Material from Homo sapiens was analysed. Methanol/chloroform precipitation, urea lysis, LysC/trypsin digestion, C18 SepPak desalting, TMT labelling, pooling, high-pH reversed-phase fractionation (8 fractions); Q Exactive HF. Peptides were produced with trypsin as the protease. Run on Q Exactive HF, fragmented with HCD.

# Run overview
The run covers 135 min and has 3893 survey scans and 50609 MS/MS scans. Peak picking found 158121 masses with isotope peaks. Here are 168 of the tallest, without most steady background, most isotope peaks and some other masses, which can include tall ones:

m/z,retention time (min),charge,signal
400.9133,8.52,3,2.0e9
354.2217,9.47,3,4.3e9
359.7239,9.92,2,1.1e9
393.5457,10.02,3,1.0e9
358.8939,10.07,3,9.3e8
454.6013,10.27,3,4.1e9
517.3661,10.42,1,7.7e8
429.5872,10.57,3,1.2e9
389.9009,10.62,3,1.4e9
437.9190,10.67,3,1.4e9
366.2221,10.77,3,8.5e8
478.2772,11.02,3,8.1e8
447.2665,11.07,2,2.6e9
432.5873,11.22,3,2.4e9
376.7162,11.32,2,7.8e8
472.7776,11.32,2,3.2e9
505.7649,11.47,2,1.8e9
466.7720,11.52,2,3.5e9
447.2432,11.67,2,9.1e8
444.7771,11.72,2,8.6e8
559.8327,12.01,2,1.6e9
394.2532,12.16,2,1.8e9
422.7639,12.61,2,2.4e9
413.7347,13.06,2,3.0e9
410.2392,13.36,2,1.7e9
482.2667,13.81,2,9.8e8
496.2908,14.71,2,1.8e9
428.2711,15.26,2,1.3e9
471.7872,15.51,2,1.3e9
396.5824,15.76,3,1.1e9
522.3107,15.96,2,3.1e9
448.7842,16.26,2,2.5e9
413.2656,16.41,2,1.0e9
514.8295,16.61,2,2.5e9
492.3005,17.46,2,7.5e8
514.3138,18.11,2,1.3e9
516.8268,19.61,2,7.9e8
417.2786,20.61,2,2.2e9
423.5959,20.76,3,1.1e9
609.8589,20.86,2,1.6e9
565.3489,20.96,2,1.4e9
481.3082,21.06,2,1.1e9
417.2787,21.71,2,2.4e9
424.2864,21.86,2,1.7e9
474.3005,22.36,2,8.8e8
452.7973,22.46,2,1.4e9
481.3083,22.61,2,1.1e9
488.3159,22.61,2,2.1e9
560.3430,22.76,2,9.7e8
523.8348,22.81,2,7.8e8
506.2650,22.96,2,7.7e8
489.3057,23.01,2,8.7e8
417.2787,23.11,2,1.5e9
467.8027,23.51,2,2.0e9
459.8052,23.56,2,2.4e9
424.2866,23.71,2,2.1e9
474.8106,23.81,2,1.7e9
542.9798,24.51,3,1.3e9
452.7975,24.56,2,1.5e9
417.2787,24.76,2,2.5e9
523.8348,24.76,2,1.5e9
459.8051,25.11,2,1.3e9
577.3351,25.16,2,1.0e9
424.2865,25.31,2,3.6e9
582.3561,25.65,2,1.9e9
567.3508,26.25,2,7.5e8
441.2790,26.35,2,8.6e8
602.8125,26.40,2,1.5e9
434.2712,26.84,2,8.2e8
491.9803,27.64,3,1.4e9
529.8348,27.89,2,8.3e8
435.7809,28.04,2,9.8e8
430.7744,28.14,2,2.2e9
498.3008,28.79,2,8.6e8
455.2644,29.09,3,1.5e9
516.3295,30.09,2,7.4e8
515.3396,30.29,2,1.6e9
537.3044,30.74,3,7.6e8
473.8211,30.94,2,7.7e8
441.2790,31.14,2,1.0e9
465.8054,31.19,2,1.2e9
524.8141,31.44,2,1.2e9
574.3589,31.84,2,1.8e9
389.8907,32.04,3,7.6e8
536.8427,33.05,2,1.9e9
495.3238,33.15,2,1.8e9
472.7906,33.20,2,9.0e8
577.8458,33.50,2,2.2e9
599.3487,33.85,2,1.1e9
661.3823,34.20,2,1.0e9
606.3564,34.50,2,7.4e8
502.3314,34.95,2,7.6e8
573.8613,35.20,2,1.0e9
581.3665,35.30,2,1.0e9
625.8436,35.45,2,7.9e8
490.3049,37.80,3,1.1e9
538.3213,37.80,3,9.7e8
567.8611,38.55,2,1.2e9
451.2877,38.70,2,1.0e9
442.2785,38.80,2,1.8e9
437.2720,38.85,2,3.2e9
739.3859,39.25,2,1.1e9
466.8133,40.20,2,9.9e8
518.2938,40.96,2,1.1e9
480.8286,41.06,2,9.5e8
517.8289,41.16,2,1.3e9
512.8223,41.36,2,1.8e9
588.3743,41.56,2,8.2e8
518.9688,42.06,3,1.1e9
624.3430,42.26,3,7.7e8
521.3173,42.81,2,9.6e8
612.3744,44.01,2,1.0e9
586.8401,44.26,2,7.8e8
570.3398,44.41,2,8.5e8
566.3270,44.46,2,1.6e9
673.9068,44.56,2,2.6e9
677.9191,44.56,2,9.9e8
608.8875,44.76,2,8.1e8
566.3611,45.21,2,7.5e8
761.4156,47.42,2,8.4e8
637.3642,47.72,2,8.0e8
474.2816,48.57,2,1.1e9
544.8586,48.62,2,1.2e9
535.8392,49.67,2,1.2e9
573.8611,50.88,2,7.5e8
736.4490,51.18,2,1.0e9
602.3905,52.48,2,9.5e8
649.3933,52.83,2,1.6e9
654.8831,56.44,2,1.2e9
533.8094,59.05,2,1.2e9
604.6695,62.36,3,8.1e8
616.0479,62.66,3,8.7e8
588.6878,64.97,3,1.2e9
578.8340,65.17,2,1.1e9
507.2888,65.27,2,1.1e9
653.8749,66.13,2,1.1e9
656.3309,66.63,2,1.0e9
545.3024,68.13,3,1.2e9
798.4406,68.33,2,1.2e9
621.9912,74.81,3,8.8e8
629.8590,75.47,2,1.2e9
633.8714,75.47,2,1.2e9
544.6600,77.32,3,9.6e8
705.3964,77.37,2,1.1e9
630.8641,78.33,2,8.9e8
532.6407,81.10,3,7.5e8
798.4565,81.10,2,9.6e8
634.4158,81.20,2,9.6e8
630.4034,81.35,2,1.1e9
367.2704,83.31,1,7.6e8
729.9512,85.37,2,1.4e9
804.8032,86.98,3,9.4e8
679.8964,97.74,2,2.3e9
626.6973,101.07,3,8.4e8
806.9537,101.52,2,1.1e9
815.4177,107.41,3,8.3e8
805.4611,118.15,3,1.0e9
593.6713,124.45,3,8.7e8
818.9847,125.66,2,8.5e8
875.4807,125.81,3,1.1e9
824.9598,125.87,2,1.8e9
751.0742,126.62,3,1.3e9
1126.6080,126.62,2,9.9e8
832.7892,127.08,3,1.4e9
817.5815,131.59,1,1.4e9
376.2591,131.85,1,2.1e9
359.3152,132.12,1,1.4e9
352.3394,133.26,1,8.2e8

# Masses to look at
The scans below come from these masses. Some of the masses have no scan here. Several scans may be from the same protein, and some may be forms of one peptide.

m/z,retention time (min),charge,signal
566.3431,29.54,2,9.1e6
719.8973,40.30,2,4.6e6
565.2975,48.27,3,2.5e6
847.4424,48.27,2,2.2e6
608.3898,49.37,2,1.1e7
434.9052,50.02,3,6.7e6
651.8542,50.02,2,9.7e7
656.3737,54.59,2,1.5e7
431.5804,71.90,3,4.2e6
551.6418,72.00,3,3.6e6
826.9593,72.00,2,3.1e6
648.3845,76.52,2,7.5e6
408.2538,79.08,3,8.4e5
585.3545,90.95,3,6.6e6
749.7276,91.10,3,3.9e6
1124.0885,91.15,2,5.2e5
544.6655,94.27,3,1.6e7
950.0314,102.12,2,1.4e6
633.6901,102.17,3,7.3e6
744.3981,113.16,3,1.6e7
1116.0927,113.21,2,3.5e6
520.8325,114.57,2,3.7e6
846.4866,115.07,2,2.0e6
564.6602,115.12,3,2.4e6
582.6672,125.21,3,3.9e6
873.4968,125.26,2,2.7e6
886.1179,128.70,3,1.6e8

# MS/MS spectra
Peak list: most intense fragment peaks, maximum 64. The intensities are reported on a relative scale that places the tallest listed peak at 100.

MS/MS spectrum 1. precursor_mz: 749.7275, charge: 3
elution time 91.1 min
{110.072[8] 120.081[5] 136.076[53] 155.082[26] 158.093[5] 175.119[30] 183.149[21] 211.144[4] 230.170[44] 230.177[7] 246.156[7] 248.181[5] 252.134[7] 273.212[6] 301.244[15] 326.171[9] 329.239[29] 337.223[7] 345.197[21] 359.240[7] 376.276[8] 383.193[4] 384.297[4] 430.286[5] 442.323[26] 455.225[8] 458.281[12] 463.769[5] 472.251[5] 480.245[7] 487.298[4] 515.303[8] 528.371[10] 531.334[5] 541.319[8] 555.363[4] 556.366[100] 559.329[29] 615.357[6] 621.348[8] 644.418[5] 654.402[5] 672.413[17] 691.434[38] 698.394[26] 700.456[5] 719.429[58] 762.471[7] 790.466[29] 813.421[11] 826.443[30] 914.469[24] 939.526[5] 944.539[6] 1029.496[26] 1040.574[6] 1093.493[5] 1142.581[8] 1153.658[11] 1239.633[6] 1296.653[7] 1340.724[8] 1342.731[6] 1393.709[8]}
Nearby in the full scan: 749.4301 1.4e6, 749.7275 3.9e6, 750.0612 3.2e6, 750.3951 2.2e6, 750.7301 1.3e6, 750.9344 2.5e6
Identified fragments: y1 = 175.119 | y2 = 246.156 | y3 = 359.240 | y4 = 487.298 | y5 = 615.357 | y9 = 1093.493 | b1 = 329.239 | b2 = 442.323 | b3 = 556.366 | b4 = 719.429 | b5 = 790.466 | b7 = 944.539 | y1-NH3 = 158.093 | y6-CH4SO = 698.394 | y7-CH4SO = 813.421 | y8-CH4SO = 914.469 | y9-CH4SO = 1029.496 | y10-CH4SO = 1142.581 | y11-CH4SO = 1239.633 | y12-CH4SO = 1296.653 | y13-CH4SO = 1393.709 | a1 = 301.244 | a3 = 528.371 | a4 = 691.434 | a5 = 762.471 | internal PG = 155.082 | internal PL-CO = 183.149 | internal PL = 211.144 | internal PGP = 252.134 | internal PLD = 326.171 | internal GPLD = 383.193 | internal PGPLD = 480.245 | imm(Y) = 136.076 | whole tag = 230.170
Call: (+229.16)-VLNYAPGPLDTDM(+15.99)QQLAR
Confidence in the match: 0.99
Probably co-isolated: (+229.16)-DLTIPGLSPAER, 2+, precursor 749.43. Ions: b2 = 458.281 | y4 = 472.251 | b3 = 559.329 | b4 = 672.413 | y8 = 826.443 | y9 = 939.526 | y10 = 1040.574 | y11 = 1153.658

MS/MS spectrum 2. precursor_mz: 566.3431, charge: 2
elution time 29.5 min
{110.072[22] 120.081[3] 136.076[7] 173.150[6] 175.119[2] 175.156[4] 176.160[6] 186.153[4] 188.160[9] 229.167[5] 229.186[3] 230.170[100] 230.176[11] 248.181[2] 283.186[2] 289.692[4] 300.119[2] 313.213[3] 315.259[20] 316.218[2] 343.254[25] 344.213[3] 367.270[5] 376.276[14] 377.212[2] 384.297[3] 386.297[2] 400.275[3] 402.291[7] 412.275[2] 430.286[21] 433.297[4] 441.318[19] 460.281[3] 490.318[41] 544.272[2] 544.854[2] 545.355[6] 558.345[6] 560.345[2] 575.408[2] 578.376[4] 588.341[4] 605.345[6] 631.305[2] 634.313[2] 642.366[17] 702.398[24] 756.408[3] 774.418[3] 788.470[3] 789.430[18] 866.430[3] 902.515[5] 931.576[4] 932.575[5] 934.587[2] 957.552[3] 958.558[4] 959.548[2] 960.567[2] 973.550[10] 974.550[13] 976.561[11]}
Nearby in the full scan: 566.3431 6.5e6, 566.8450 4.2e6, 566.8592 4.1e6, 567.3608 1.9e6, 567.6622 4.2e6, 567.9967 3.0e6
Identified fragments: y1 = 376.276 | y2 = 433.297 | y3 = 490.318 | y4 = 605.345 | y5 = 702.398 | y6 = 789.430 | b1 = 343.254 | b2 = 430.286 | b4 = 642.366 | b6 = 756.408 | b2-H2O = 412.275 | a1 = 315.259 | a2 = 402.291 | internal SPD = 300.119 | whole tag = 230.170
Call: (+229.16)-LSPDGGK(+229.16)
Confidence in the match: 0.95

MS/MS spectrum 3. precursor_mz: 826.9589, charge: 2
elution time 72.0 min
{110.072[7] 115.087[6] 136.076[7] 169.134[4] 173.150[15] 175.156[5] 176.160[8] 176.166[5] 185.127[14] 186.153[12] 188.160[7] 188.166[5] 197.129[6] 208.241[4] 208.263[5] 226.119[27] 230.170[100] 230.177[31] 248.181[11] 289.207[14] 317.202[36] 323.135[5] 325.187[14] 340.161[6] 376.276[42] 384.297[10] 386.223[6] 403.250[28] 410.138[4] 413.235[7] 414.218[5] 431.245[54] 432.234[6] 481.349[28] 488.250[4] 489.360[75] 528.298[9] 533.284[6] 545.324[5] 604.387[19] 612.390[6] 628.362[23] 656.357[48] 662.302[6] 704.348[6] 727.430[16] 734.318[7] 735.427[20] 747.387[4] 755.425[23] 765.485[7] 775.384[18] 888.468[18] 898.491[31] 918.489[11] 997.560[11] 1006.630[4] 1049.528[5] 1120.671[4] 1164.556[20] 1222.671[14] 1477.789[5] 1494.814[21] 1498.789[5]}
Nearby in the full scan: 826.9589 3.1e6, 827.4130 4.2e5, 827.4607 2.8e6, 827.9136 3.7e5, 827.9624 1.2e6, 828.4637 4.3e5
Identified fragments: y1 = 376.276 | y2 = 489.360 | y3 = 604.387 | y4 = 735.427 | y5 = 898.491 | y6 = 997.560 | y8 = 1222.671 | b1 = 317.202 | b2 = 431.245 | b3 = 528.298 | b4 = 656.357 | b5 = 755.425 | b6 = 918.489 | b7 = 1049.528 | b8 = 1164.556 | b2-H2O = 413.235 | b2-NH3 = 414.218 | a1 = 289.207 | a2 = 403.250 | a4 = 628.362 | a5 = 727.430 | internal PQ = 226.119 | internal PQV = 325.187 | internal NPQ = 340.161 | internal YMD = 410.138 | internal PQVY = 488.250 | internal PQVYMD = 734.318 | imm(Y) = 136.076 | whole tag = 230.170
Call: (+229.16)-SNPQVYMDIK(+229.16)
Confidence in the match: 0.99

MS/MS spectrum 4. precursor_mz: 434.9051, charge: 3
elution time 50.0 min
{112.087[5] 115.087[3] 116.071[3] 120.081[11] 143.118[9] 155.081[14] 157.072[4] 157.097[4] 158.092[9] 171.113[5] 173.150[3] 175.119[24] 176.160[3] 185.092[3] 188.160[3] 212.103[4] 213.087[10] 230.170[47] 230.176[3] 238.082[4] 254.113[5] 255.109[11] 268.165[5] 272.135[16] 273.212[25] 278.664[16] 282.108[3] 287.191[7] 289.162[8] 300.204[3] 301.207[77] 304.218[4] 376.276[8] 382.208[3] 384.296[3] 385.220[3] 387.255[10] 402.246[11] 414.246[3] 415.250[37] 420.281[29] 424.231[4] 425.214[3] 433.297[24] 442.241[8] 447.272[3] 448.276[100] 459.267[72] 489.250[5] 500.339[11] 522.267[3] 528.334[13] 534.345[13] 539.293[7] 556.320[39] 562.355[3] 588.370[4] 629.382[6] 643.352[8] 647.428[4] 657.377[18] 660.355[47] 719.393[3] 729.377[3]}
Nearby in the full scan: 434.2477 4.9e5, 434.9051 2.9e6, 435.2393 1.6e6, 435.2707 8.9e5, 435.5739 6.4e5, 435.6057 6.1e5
Identified fragments: y1 = 175.119 | y2 = 289.162 | y3 = 402.246 | y4 = 459.267 | y5 = 556.320 | y5²⁺ = 278.664 | y6 = 643.352 | b1 = 301.207 | b2 = 448.276 | b4 = 660.355 | y1-NH3 = 158.092 | y2-NH3 = 272.135 | y3-NH3 = 385.220 | y4-NH3 = 442.241 | y5-NH3 = 539.293 | b5-H2O = 729.377 | a1 = 273.212 | a2 = 420.281 | internal GL-CO = 143.118 | internal PG = 155.081 | internal SP-CO = 157.097 | internal GL = 171.113 | internal SP = 185.092 | internal PD = 213.087 | internal PGL = 268.165 | internal PGLN = 382.208 | imm(R-NH3) = 112.087 | imm(F) = 120.081 | whole tag = 230.170
Call: (+229.16)-AFPDSPGLNR
Confidence in the match: 0.99

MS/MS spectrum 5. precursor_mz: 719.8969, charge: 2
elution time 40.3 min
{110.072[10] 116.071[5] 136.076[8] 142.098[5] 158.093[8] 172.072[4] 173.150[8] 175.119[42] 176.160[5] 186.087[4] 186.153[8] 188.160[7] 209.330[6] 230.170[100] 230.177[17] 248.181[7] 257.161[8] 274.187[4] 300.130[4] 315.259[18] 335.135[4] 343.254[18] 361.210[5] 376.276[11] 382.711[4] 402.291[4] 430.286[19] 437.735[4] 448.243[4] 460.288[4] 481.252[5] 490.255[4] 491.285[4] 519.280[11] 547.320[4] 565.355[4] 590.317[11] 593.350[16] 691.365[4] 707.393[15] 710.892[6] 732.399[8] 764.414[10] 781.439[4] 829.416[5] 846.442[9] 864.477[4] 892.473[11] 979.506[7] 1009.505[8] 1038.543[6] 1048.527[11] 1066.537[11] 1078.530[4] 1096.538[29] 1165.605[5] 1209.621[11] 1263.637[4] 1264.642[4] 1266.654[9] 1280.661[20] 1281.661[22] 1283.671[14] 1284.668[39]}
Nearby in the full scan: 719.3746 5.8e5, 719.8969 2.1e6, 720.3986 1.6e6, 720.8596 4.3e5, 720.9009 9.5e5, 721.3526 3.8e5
Identified fragments: y1 = 175.119 | y2 = 274.187 | y4 = 460.288 | y5 = 547.320 | y7 = 732.399 | y8 = 846.442 | y9 = 1009.505 | y10 = 1096.538 | b1 = 343.254 | b2 = 430.286 | b3 = 593.350 | b4 = 707.393 | b5 = 764.414 | b6 = 892.473 | b7 = 979.506 | b8 = 1066.537 | b9 = 1165.605 | y1-NH3 = 158.093 | y2-NH3 = 257.161 | y8-NH3 = 829.416 | y10-H2O = 1078.530 | b8-H2O = 1048.527 | a1 = 315.259 | a2 = 402.291 | a3 = 565.355 | a6 = 864.477 | a8 = 1038.543 | precursor-H2O²⁺ = 710.892 | internal NG = 172.072 | internal GQ = 186.087 | internal NGQ = 300.130 | internal YNG = 335.135 | imm(Y) = 136.076 | whole tag = 230.170
Call: (+229.16)-LSYNGQSSVVR
Confidence in the match: 0.99

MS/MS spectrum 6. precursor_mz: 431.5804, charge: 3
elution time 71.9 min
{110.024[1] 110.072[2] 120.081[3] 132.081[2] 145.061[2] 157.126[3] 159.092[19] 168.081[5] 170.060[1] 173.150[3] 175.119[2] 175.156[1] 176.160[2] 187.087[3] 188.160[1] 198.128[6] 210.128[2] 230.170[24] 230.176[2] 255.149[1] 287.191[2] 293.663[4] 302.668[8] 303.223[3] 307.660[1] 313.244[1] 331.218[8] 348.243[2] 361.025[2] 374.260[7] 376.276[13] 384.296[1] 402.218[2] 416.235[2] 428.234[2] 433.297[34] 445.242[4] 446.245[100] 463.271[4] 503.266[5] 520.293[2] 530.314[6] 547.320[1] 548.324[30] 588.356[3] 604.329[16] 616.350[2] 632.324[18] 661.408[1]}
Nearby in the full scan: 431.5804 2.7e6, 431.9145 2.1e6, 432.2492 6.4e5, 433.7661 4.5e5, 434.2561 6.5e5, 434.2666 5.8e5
Identified fragments: y1 = 376.276 | y2 = 433.297 | y3 = 548.324 | y4 = 661.408 | b1 = 331.218 | b2 = 446.245 | b3 = 632.324 | y3-H2O = 530.314 | b2-H2O = 428.234 | a1 = 303.223 | a3 = 604.329 | imm(W) = 159.092 | whole tag = 230.170
Call: (+229.16)-TDWLDGK(+229.16)
Confidence in the match: 0.99

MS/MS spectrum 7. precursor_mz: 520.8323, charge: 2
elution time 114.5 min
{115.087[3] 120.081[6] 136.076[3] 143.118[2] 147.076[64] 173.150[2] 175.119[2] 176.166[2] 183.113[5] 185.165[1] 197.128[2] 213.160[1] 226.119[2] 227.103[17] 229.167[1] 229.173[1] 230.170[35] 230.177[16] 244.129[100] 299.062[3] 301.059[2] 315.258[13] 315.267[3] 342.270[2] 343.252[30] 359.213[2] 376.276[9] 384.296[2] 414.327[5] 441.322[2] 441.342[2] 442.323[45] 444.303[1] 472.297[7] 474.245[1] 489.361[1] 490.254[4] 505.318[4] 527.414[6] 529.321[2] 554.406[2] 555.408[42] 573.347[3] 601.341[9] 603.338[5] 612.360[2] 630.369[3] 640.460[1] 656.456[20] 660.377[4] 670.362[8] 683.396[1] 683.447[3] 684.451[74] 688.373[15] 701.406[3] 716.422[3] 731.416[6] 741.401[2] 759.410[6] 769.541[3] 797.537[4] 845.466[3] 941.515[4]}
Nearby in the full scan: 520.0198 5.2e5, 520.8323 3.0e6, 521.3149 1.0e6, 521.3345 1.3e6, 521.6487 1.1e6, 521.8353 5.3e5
Identified fragments: y1 = 147.076 | y2 = 244.129 | b1 = 343.252 | b2 = 442.323 | b3 = 555.408 | b4 = 684.451 | b5 = 797.537 | y2-H2O = 226.119 | y2-NH3 = 227.103 | a1 = 315.258 | a2 = 414.327 | a3 = 527.414 | a4 = 656.456 | a5 = 769.541 | internal VL-CO = 185.165 | internal VL = 213.160 | whole tag = 230.170
Call: (+229.16)-IVLELPQ
Confidence in the match: 0.99

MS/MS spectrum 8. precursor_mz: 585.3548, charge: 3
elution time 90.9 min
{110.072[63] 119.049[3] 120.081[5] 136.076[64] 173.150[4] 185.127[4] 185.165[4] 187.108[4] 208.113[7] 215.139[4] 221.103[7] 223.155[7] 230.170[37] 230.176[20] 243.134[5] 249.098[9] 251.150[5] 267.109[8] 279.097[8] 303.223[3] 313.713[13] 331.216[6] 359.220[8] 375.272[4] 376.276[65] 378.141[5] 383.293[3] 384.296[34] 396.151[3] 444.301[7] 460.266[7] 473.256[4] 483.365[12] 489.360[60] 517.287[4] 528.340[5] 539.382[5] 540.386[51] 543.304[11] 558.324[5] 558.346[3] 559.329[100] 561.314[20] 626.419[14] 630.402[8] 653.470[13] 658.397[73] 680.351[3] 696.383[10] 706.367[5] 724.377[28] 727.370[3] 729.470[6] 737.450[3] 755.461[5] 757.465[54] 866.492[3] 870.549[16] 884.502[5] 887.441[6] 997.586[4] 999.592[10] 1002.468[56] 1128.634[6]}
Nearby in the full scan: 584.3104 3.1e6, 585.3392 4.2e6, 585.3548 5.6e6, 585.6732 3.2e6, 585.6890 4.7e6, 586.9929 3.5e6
Identified fragments: y1 = 376.276 | y2 = 489.360 | y3 = 626.419 | y3²⁺ = 313.713 | y4 = 755.461 | y5 = 884.502 | y6 = 997.586 | b1 = 331.216 | b2 = 444.301 | b3 = 559.329 | b4 = 658.397 | b5 = 757.465 | b6 = 870.549 | b7 = 999.592 | b8 = 1128.634 | y4-H2O = 737.450 | y5-H2O = 866.492 | a1 = 303.223 | a4 = 630.402 | a5 = 729.470 | internal LE-CO = 215.139 | internal HL-CO = 223.155 | internal LE = 243.134 | internal EH-H2O = 249.098 | internal HL = 251.150 | internal EH = 267.109 | internal EEH-H2O = 378.141 | internal EEH = 396.151 | imm(H) = 110.072 | whole tag = 230.170
Call: (+229.16)-TLDVVLEEHLK(+229.16)
Confidence in the match: 0.99

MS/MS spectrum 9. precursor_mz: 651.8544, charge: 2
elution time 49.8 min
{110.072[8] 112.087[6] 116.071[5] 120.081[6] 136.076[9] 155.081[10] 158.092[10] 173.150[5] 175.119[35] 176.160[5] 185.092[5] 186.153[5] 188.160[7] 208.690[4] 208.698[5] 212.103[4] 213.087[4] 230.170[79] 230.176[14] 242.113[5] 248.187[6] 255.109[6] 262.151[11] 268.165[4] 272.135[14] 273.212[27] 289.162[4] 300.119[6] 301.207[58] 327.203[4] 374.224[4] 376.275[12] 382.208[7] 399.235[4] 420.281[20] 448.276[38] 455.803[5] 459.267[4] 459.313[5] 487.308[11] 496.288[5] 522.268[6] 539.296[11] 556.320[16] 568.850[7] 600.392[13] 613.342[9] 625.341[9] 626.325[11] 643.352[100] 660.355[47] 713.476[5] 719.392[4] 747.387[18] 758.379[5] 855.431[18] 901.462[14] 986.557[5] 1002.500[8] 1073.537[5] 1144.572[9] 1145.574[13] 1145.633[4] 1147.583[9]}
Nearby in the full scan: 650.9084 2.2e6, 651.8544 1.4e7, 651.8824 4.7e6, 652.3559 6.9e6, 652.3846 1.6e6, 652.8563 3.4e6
Same neutral mass as scan 4, in a different charge state and at about the same time. Recurring here: scan 4's b1, b2, b4, y1, y2, y4, y5 and y6.
Identified fragments: y1 = 175.119 | y2 = 289.162 | y4 = 459.267 | y5 = 556.320 | y6 = 643.352 | y7 = 758.379 | y8 = 855.431 | y9 = 1002.500 | b1 = 301.207 | b2 = 448.276 | b4 = 660.355 | b5 = 747.387 | b7 = 901.462 | y1-NH3 = 158.092 | y2-NH3 = 272.135 | y5-NH3 = 539.296 | y6-H2O = 625.341 | y6-NH3 = 626.325 | a1 = 273.212 | a2 = 420.281 | a5 = 719.392 | internal PG = 155.081 | internal SP = 185.092 | internal PD = 213.087 | internal SPG = 242.113 | internal PGL = 268.165 | internal PDS = 300.119 | internal PGLN = 382.208 | imm(R-NH3) = 112.087 | imm(F) = 120.081 | whole tag = 230.170
Call: (+229.16)-AFPDSPGLNR
Confidence in the match: 0.99

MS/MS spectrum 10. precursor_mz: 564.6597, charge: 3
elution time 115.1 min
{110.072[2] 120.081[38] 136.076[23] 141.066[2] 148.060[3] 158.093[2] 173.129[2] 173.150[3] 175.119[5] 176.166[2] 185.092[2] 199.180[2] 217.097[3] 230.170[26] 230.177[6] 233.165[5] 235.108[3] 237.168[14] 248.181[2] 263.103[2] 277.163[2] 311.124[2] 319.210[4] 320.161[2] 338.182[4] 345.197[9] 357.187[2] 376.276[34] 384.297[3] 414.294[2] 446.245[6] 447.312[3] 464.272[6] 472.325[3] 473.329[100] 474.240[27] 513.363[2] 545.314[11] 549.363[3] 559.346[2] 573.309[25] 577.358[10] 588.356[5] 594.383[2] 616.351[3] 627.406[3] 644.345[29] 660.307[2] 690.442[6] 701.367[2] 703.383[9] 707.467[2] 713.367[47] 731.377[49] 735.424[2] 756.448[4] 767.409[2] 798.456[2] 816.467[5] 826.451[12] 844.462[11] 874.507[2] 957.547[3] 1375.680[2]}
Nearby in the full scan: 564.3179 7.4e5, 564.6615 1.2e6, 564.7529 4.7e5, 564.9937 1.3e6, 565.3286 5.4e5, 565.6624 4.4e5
Identified fragments: y1 = 376.276 | y2 = 473.329 | y2²⁺ = 237.168 | y3 = 588.356 | y4 = 735.424 | b1 = 345.197 | b2 = 474.240 | b3 = 573.309 | b4 = 644.345 | b5 = 731.377 | b6 = 844.462 | b7 = 957.547 | b5-H2O = 713.367 | b6-H2O = 826.451 | a2 = 446.245 | a3 = 545.314 | a4 = 616.351 | a5 = 703.383 | a6 = 816.467 | internal FD-CO = 235.108 | internal FD = 263.103 | imm(F) = 120.081 | whole tag = 230.170
Call: (+229.16)-DEVASLLFDPK(+229.16)
Confidence in the match: 0.99

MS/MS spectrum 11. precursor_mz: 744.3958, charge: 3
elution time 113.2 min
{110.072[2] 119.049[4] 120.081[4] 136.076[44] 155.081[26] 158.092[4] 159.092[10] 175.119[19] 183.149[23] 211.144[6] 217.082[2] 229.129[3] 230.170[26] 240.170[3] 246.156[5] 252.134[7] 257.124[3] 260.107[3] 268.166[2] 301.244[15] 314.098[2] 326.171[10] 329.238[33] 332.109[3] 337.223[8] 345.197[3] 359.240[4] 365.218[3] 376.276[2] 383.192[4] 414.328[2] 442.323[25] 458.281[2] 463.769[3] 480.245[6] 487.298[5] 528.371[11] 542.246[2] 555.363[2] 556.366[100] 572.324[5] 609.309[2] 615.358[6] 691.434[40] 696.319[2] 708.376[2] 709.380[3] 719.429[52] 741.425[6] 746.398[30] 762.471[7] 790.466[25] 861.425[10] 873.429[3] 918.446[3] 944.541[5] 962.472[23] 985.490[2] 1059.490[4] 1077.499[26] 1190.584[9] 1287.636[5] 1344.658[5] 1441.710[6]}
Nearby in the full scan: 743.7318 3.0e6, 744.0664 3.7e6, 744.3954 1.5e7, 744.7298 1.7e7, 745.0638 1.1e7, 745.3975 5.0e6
Relative to scan 1, this peptide measures about 16.00 Da lighter. The peaks in common include that scan's b4, b5, b7, y1, y2, y3, y4 and y5. Shifted by that mass: that scan's y9 to 1077.499.
Identified fragments: y1 = 175.119 | y2 = 246.156 | y3 = 359.240 | y4 = 487.298 | y5 = 615.358 | y6 = 746.398 | y7 = 861.425 | y8 = 962.472 | y9 = 1077.499 | y10 = 1190.584 | y11 = 1287.636 | y12 = 1344.658 | y13 = 1441.710 | b1 = 329.238 | b2 = 442.323 | b3 = 556.366 | b4 = 719.429 | b5 = 790.466 | b7 = 944.541 | y1-NH3 = 158.092 | y2-NH3 = 229.129 | y9-H2O = 1059.490 | a1 = 301.244 | a2 = 414.328 | a3 = 528.371 | a4 = 691.434 | a5 = 762.471 | internal PG = 155.081 | internal PL-CO = 183.149 | internal PL = 211.144 | internal DT = 217.082 | internal PGP = 252.134 | internal QQ = 257.124 | internal MQ = 260.107 | internal GPL = 268.166 | internal DTD-H2O = 314.098 | internal PLD = 326.171 | internal DTD = 332.109 | internal PGPL = 365.218 | internal GPLD = 383.192 | internal PGPLD = 480.245 | internal PLDTD = 542.246 | imm(Y) = 136.076 | whole tag = 230.170
Call: (+229.16)-VLNYAPGPLDTDMQQLAR
Confidence in the match: 0.99

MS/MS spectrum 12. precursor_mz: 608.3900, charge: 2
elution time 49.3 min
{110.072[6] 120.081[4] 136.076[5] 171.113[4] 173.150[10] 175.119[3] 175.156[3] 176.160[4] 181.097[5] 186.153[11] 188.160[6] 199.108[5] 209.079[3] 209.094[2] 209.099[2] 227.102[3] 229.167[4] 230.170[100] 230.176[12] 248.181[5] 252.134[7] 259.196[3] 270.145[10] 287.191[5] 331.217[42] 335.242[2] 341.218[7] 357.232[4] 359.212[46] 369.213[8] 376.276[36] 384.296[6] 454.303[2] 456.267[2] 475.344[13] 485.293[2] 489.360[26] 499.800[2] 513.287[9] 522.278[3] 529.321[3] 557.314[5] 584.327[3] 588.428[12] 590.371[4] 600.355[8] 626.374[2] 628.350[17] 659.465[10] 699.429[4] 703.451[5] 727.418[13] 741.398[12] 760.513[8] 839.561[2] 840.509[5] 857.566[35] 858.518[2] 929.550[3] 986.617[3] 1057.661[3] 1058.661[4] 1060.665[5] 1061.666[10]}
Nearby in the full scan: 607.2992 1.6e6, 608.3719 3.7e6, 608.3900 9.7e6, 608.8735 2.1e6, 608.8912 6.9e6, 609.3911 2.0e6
Identified fragments: y1 = 376.276 | y2 = 489.360 | y3 = 588.428 | y4 = 659.465 | y5 = 760.513 | y6 = 857.566 | b1 = 359.212 | b2 = 456.267 | b3 = 557.314 | b4 = 628.350 | b5 = 727.418 | b6 = 840.509 | y6-H2O = 839.561 | a1 = 331.217 | a3 = 529.321 | a4 = 600.355 | a5 = 699.429 | internal AV = 171.113 | internal PT-H2O = 181.097 | internal PT = 199.108 | internal PTA-H2O = 252.134 | internal PTA = 270.145 | internal PTAV = 369.213 | whole tag = 230.170
Call: (+229.16)-EPTAVLK(+229.16)
Confidence in the match: 0.99
Probably co-isolated: (+229.16)-GPEIDVK(+229.16), 2+, precursor 608.37. Ions: y2 = 475.344 | b3 = 513.287 | y3 = 590.371 | b4 = 626.374 | y4 = 703.451 | b5 = 741.398 | y6 = 929.550

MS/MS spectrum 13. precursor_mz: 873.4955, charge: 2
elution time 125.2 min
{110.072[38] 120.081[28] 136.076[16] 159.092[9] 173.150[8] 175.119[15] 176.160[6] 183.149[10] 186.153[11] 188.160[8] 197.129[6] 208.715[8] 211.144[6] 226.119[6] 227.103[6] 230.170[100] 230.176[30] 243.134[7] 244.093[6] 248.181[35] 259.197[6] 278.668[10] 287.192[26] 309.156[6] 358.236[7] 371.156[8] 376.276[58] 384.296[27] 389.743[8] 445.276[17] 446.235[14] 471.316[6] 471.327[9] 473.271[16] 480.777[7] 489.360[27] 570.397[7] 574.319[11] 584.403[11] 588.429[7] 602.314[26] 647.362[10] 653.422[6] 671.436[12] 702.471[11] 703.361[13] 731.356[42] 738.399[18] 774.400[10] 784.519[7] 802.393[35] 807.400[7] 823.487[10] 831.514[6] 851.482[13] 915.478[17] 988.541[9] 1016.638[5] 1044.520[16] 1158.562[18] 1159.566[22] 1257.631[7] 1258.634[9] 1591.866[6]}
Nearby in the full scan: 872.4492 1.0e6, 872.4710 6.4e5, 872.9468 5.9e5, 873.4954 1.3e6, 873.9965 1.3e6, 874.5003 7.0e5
Identified fragments: y1 = 376.276 | y2 = 489.360 | y3 = 588.429 | y4 = 702.471 | y5 = 831.514 | b1 = 287.192 | b2 = 473.271 | b3 = 602.314 | b4 = 731.356 | b5 = 802.393 | b6 = 915.478 | b7 = 1044.520 | b8 = 1158.562 | b9 = 1257.631 | a1 = 259.197 | a2 = 445.276 | a3 = 574.319 | a4 = 703.361 | a5 = 774.400 | imm(W) = 159.092 | whole tag = 230.170 | b8 M+1 = 1159.566 | b9 M+1 = 1258.634
Call: (+229.16)-GWEEALENVIK(+229.16)
Confidence in the match: 0.99

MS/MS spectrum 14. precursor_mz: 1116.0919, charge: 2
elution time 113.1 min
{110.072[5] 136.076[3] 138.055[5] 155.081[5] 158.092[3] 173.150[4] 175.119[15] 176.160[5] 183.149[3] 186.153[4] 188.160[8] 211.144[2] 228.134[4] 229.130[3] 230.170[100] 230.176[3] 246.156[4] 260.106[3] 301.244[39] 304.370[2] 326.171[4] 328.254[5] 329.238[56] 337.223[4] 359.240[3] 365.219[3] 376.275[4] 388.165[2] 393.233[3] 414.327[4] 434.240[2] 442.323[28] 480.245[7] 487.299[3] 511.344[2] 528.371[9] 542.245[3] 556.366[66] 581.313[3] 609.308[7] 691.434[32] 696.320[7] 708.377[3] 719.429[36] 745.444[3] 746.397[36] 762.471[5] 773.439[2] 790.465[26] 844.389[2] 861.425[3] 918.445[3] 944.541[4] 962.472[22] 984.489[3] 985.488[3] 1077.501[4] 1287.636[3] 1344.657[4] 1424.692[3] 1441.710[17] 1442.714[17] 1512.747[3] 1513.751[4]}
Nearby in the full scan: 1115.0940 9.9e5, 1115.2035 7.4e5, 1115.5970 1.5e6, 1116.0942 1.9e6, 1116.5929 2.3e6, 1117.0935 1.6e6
Same neutral mass as scan 11, at another charge and at about the same time. The peaks in common include that scan's y4, y6, y7, y8, y9, y11, y12 and y13.
Identified fragments: y1 = 175.119 | y2 = 246.156 | y3 = 359.240 | y4 = 487.299 | y6 = 746.397 | y7 = 861.425 | y8 = 962.472 | y9 = 1077.501 | y11 = 1287.636 | y12 = 1344.657 | y13 = 1441.710 | y14 = 1512.747 | b1 = 329.238 | b2 = 442.323 | b3 = 556.366 | b4 = 719.429 | b5 = 790.465 | b7 = 944.541 | y1-NH3 = 158.092 | y2-NH3 = 229.130 | y13-NH3 = 1424.692 | b5-NH3 = 773.439 | a1 = 301.244 | a2 = 414.327 | a3 = 528.371 | a4 = 691.434 | a5 = 762.471 | internal PG = 155.081 | internal PL-CO = 183.149 | internal PL = 211.144 | internal LN = 228.134 | internal MQ = 260.106 | internal PLD = 326.171 | internal PGPL = 365.219 | internal MQQ = 388.165 | internal PGPLD = 480.245 | internal PLDTD = 542.245 | imm(Y) = 136.076 | whole tag = 230.170 | y13 M+1 = 1442.714 | y14 M+1 = 1513.751
Call: (+229.16)-VLNYAPGPLDTDMQQLAR
Confidence in the match: 0.99

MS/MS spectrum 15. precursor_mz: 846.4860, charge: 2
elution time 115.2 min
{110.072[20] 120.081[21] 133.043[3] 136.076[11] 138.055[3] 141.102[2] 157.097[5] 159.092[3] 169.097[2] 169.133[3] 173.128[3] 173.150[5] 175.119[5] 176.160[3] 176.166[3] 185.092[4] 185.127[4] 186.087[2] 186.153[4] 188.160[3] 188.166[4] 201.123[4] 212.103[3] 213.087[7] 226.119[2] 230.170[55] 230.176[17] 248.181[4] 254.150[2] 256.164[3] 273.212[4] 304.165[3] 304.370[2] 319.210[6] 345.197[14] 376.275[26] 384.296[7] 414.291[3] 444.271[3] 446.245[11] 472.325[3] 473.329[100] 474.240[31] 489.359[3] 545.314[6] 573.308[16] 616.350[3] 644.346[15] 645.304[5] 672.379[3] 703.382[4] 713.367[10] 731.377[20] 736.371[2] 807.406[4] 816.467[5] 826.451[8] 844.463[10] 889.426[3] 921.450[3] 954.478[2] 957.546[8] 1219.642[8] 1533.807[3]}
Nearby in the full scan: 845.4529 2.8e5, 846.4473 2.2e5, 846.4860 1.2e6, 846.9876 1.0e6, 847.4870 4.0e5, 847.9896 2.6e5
The same neutral mass as scan 10, in a different charge state and at about the same time. Recurring here: that scan's b2, b3, b4, b5, b6, b7, y1 and y2.
Identified fragments: y1 = 376.275 | y2 = 473.329 | b1 = 345.197 | b2 = 474.240 | b3 = 573.308 | b4 = 644.346 | b5 = 731.377 | b6 = 844.463 | b7 = 957.546 | b9 = 1219.642 | b5-H2O = 713.367 | b6-H2O = 826.451 | a2 = 446.245 | a3 = 545.314 | a4 = 616.350 | a5 = 703.382 | a6 = 816.467 | internal SL-CO = 173.128 | internal DP-CO = 185.092 | internal SL = 201.123 | internal DP = 213.087 | imm(F) = 120.081 | whole tag = 230.170
Call: (+229.16)-DEVASLLFDPK(+229.16)
Confidence in the match: 0.99

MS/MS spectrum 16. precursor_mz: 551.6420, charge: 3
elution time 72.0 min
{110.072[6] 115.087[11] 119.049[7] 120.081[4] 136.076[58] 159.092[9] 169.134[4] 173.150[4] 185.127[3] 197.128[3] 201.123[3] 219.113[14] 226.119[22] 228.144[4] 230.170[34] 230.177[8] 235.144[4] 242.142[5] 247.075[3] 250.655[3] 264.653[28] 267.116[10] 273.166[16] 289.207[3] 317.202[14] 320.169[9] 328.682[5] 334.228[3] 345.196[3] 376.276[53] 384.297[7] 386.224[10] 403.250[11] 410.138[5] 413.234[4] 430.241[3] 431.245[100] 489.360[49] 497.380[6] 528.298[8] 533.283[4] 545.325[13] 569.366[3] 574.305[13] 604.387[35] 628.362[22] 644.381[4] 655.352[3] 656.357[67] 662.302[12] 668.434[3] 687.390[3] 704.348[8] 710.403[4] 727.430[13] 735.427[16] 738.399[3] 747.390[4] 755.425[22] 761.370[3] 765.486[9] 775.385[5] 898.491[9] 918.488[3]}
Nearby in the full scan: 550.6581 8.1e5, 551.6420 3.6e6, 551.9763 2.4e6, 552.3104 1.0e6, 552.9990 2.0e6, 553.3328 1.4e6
Same neutral mass as scan 3, in a different charge state and at about the same time. Recurring here: scan 3's b4, b5, b6, y1, y2, y3, y4 and y5.
Identified fragments: y1 = 376.276 | y2 = 489.360 | y3 = 604.387 | y4 = 735.427 | y5 = 898.491 | b1 = 317.202 | b2 = 431.245 | b3 = 528.298 | b4 = 656.357 | b5 = 755.425 | b6 = 918.488 | b2-H2O = 413.234 | b5-NH3 = 738.399 | a1 = 289.207 | a2 = 403.250 | a4 = 628.362 | a5 = 727.430 | internal PQ = 226.119 | internal MD = 247.075 | internal YMD = 410.138 | imm(Y) = 136.076 | whole tag = 230.170
Call: (+229.16)-SNPQVYMDIK(+229.16)
Confidence in the match: 0.99

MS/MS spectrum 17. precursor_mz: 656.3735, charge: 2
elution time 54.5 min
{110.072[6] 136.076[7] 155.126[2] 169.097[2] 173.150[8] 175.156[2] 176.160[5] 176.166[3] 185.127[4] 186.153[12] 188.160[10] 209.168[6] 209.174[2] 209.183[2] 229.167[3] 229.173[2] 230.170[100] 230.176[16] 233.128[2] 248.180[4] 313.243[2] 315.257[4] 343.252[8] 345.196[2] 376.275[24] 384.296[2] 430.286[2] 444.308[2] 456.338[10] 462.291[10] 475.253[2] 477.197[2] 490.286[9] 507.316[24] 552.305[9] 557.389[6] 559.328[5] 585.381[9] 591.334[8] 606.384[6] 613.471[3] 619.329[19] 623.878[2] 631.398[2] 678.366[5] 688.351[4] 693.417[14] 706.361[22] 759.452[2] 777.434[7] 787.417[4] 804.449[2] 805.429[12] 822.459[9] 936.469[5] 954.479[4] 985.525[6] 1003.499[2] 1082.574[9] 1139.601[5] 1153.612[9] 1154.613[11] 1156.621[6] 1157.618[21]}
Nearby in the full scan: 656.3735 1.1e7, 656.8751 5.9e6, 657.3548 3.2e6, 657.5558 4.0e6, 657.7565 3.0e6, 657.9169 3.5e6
Identified fragments: y1 = 376.275 | y2 = 507.316 | y3 = 606.384 | y4 = 693.417 | y5 = 822.459 | y6 = 985.525 | b2 = 490.286 | b3 = 619.329 | b4 = 706.361 | b5 = 805.429 | b6 = 936.469 | y5-H2O = 804.449 | b4-H2O = 688.351 | b5-H2O = 787.417 | a2 = 462.291 | a3 = 591.334 | a4 = 678.366 | a5 = 777.434 | imm(Y) = 136.076 | whole tag = 230.170
Call: (+229.16)-PYESVMK(+229.16)
Confidence in the match: 0.90

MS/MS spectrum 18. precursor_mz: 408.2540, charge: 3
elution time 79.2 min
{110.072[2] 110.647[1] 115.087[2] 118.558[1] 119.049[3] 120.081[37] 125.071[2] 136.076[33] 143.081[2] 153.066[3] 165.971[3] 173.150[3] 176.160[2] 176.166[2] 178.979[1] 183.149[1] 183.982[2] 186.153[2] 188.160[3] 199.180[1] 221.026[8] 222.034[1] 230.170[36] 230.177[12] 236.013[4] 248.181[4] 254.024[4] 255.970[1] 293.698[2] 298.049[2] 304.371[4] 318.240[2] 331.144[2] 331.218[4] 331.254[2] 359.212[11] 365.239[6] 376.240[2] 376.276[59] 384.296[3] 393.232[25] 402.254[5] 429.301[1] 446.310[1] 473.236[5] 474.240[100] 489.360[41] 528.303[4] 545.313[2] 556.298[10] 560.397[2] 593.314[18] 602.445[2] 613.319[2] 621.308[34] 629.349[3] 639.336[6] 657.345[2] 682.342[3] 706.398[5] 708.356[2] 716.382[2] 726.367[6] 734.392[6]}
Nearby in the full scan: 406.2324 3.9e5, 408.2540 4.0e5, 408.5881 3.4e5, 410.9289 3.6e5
Identified fragments: no assignments
Call: unknown

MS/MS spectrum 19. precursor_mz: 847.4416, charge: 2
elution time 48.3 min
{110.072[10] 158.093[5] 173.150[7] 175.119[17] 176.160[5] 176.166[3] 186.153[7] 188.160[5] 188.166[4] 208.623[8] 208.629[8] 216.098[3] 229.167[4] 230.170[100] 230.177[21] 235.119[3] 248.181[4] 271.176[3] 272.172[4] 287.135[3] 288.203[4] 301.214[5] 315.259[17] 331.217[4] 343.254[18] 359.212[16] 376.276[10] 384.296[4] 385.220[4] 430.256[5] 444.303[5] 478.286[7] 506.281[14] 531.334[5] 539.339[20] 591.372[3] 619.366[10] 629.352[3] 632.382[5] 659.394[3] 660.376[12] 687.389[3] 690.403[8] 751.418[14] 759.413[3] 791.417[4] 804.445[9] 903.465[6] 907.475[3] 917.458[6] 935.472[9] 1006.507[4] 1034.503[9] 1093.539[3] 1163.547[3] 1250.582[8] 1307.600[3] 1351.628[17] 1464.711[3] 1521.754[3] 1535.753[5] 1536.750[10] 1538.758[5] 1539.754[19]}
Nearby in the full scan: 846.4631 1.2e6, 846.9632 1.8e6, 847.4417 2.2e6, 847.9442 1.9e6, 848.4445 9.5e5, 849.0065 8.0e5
Identified fragments: y1 = 175.119 | y2 = 288.203 | y7 = 759.413 | y9 = 903.465 | y10 = 1034.503 | y11 = 1163.547 | y12 = 1250.582 | y13 = 1351.628 | b1 = 343.254 | b2 = 444.303 | b3 = 531.334 | b4 = 660.376 | b5 = 791.417 | b7 = 935.472 | b8 = 1006.507 | b9 = 1093.539 | y1-NH3 = 158.093 | y2-NH3 = 271.176 | y3-NH3 = 385.220 | b7-H2O = 917.458 | a1 = 315.259 | a4 = 632.382 | a7 = 907.475 | internal GSA = 216.098 | internal ASQ = 287.135 | whole tag = 230.170
Call: (+229.16)-ITSEMGSASQANIR
Confidence in the match: 0.99

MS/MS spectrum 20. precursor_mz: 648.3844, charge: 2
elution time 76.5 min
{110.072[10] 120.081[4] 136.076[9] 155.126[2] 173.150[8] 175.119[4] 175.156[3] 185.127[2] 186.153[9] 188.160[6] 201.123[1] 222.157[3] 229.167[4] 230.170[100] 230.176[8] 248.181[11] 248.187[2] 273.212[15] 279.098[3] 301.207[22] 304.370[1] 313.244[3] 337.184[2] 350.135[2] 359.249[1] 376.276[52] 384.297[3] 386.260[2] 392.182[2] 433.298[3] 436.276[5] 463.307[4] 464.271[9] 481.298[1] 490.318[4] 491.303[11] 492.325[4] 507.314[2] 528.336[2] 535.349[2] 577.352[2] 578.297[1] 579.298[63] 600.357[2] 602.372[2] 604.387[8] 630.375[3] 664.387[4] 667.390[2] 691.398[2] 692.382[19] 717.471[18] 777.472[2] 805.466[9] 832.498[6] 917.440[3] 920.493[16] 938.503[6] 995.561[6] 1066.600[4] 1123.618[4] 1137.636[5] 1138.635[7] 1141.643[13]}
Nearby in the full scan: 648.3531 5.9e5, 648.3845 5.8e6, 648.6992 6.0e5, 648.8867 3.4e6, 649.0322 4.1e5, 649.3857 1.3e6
Identified fragments: y1 = 376.276 | y2 = 491.303 | y3 = 604.387 | y4 = 717.471 | y5 = 832.498 | y6 = 995.561 | b1 = 301.207 | b2 = 464.271 | b3 = 579.298 | b4 = 692.382 | b5 = 805.466 | b6 = 920.493 | y1-NH3 = 359.249 | a1 = 273.212 | a2 = 436.276 | a4 = 664.387 | a5 = 777.472 | internal YD = 279.098 | internal YDL = 392.182 | imm(Y) = 136.076 | whole tag = 230.170
Call: (+229.16)-AYDLLDK(+229.16)
Confidence in the match: 0.99

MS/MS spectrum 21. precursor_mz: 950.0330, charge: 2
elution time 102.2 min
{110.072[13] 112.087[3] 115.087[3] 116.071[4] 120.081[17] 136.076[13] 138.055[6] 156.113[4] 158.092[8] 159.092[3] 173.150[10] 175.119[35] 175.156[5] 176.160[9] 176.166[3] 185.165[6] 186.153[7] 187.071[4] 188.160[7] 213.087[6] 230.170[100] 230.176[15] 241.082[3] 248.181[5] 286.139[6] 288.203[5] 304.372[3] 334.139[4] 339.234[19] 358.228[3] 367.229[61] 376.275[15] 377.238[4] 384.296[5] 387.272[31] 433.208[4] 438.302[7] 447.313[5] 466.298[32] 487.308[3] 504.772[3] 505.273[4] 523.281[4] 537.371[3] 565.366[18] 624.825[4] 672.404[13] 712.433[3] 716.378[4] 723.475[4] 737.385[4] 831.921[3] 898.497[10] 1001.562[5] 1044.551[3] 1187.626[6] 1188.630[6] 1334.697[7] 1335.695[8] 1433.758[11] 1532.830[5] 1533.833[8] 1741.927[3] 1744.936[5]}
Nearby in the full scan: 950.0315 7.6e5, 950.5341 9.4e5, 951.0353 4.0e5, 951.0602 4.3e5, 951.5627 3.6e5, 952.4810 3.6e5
Identified fragments: y1 = 175.119 | y2 = 288.203 | y3 = 387.272 | y6 = 672.404 | y9 = 1001.562 | y11 = 1187.626 | y12 = 1334.697 | y13 = 1433.758 | y14 = 1532.830 | b1 = 367.229 | b2 = 466.298 | b3 = 565.366 | b4 = 712.433 | b6 = 898.497 | y1-NH3 = 158.092 | a1 = 339.234 | a2 = 438.302 | a3 = 537.371 | internal GE = 187.071 | internal GEV = 286.139 | internal FGE = 334.139 | internal VFGE = 433.208 | imm(H) = 110.072 | imm(R-NH3) = 112.087 | imm(F) = 120.081 | whole tag = 230.170 | y11 M+1 = 1188.630 | y12 M+1 = 1335.695 | y14 M+1 = 1533.833
Call: (+229.16)-HVVFGEVTEGLDVLR
Confidence in the match: 0.99

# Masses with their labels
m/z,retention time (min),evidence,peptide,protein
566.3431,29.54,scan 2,(+229.16)-LSPDGGK(+229.16),HEATR1 (or a close relative)
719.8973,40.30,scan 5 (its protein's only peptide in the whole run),(+229.16)-LSYNGQSSVVR,RPUSD2 (rests on one peptide)
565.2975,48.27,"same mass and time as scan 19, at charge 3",(+229.16)-ITSEMGSASQANIR,HEATR1
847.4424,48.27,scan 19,(+229.16)-ITSEMGSASQANIR,HEATR1
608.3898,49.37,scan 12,(+229.16)-EPTAVLK(+229.16),HEATR1
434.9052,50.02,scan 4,(+229.16)-AFPDSPGLNR,SPR
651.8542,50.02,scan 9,(+229.16)-AFPDSPGLNR,SPR
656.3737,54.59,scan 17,(+229.16)-PYESVMK(+229.16),-
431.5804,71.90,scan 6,(+229.16)-TDWLDGK(+229.16),PPIE (or a close relative)
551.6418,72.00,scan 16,(+229.16)-SNPQVYMDIK(+229.16),PPIE
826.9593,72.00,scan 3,(+229.16)-SNPQVYMDIK(+229.16),PPIE
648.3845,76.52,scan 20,(+229.16)-AYDLLDK(+229.16),HEATR1 (or a close relative)
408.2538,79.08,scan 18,unassigned,-
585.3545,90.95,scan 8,(+229.16)-TLDVVLEEHLK(+229.16),HEATR1
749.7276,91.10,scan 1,(+229.16)-VLNYAPGPLDTDM(+15.99)QQLAR,SPR
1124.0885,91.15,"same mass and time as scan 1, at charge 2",(+229.16)-VLNYAPGPLDTDM(+15.99)QQLAR,SPR
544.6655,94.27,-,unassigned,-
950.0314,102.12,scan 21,(+229.16)-HVVFGEVTEGLDVLR,PPIE
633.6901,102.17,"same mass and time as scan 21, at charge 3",(+229.16)-HVVFGEVTEGLDVLR,PPIE
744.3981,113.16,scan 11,(+229.16)-VLNYAPGPLDTDMQQLAR,SPR
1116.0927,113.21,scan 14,(+229.16)-VLNYAPGPLDTDMQQLAR,SPR
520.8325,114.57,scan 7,(+229.16)-IVLELPQ,TP53I3
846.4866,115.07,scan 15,(+229.16)-DEVASLLFDPK(+229.16),HEATR1
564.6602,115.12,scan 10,(+229.16)-DEVASLLFDPK(+229.16),HEATR1
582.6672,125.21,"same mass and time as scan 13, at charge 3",(+229.16)-GWEEALENVIK(+229.16),HEATR1
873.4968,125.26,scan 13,(+229.16)-GWEEALENVIK(+229.16),HEATR1
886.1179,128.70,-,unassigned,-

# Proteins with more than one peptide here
- Scans 1, 4, 9, 11 and 14: 2 peptides of Sepiapterin reductase (SPR, P35270). These scans cover residues 141-150 and 193-210 of its 261 residues.
- Scans 2, 8, 10, 12, 13, 15, 19 and 20: 7 peptides of HEAT repeat-containing protein 1 (HEATR1, Q9H583). These scans cover residues 24-34, 439-449, 639-649, 1048-1054, 1266-1272, 1584-1590 and 1792-1805 of its 2144 residues. 2 of the peptides could also come from a close relative.
- Scans 3, 6, 16 and 21: 3 peptides of Peptidyl-prolyl cis-trans isomerase E (PPIE, Q9UNP9). These scans cover residues 138-147 and 255-276 of its 301 residues. 1 of the peptides could also come from a close relative.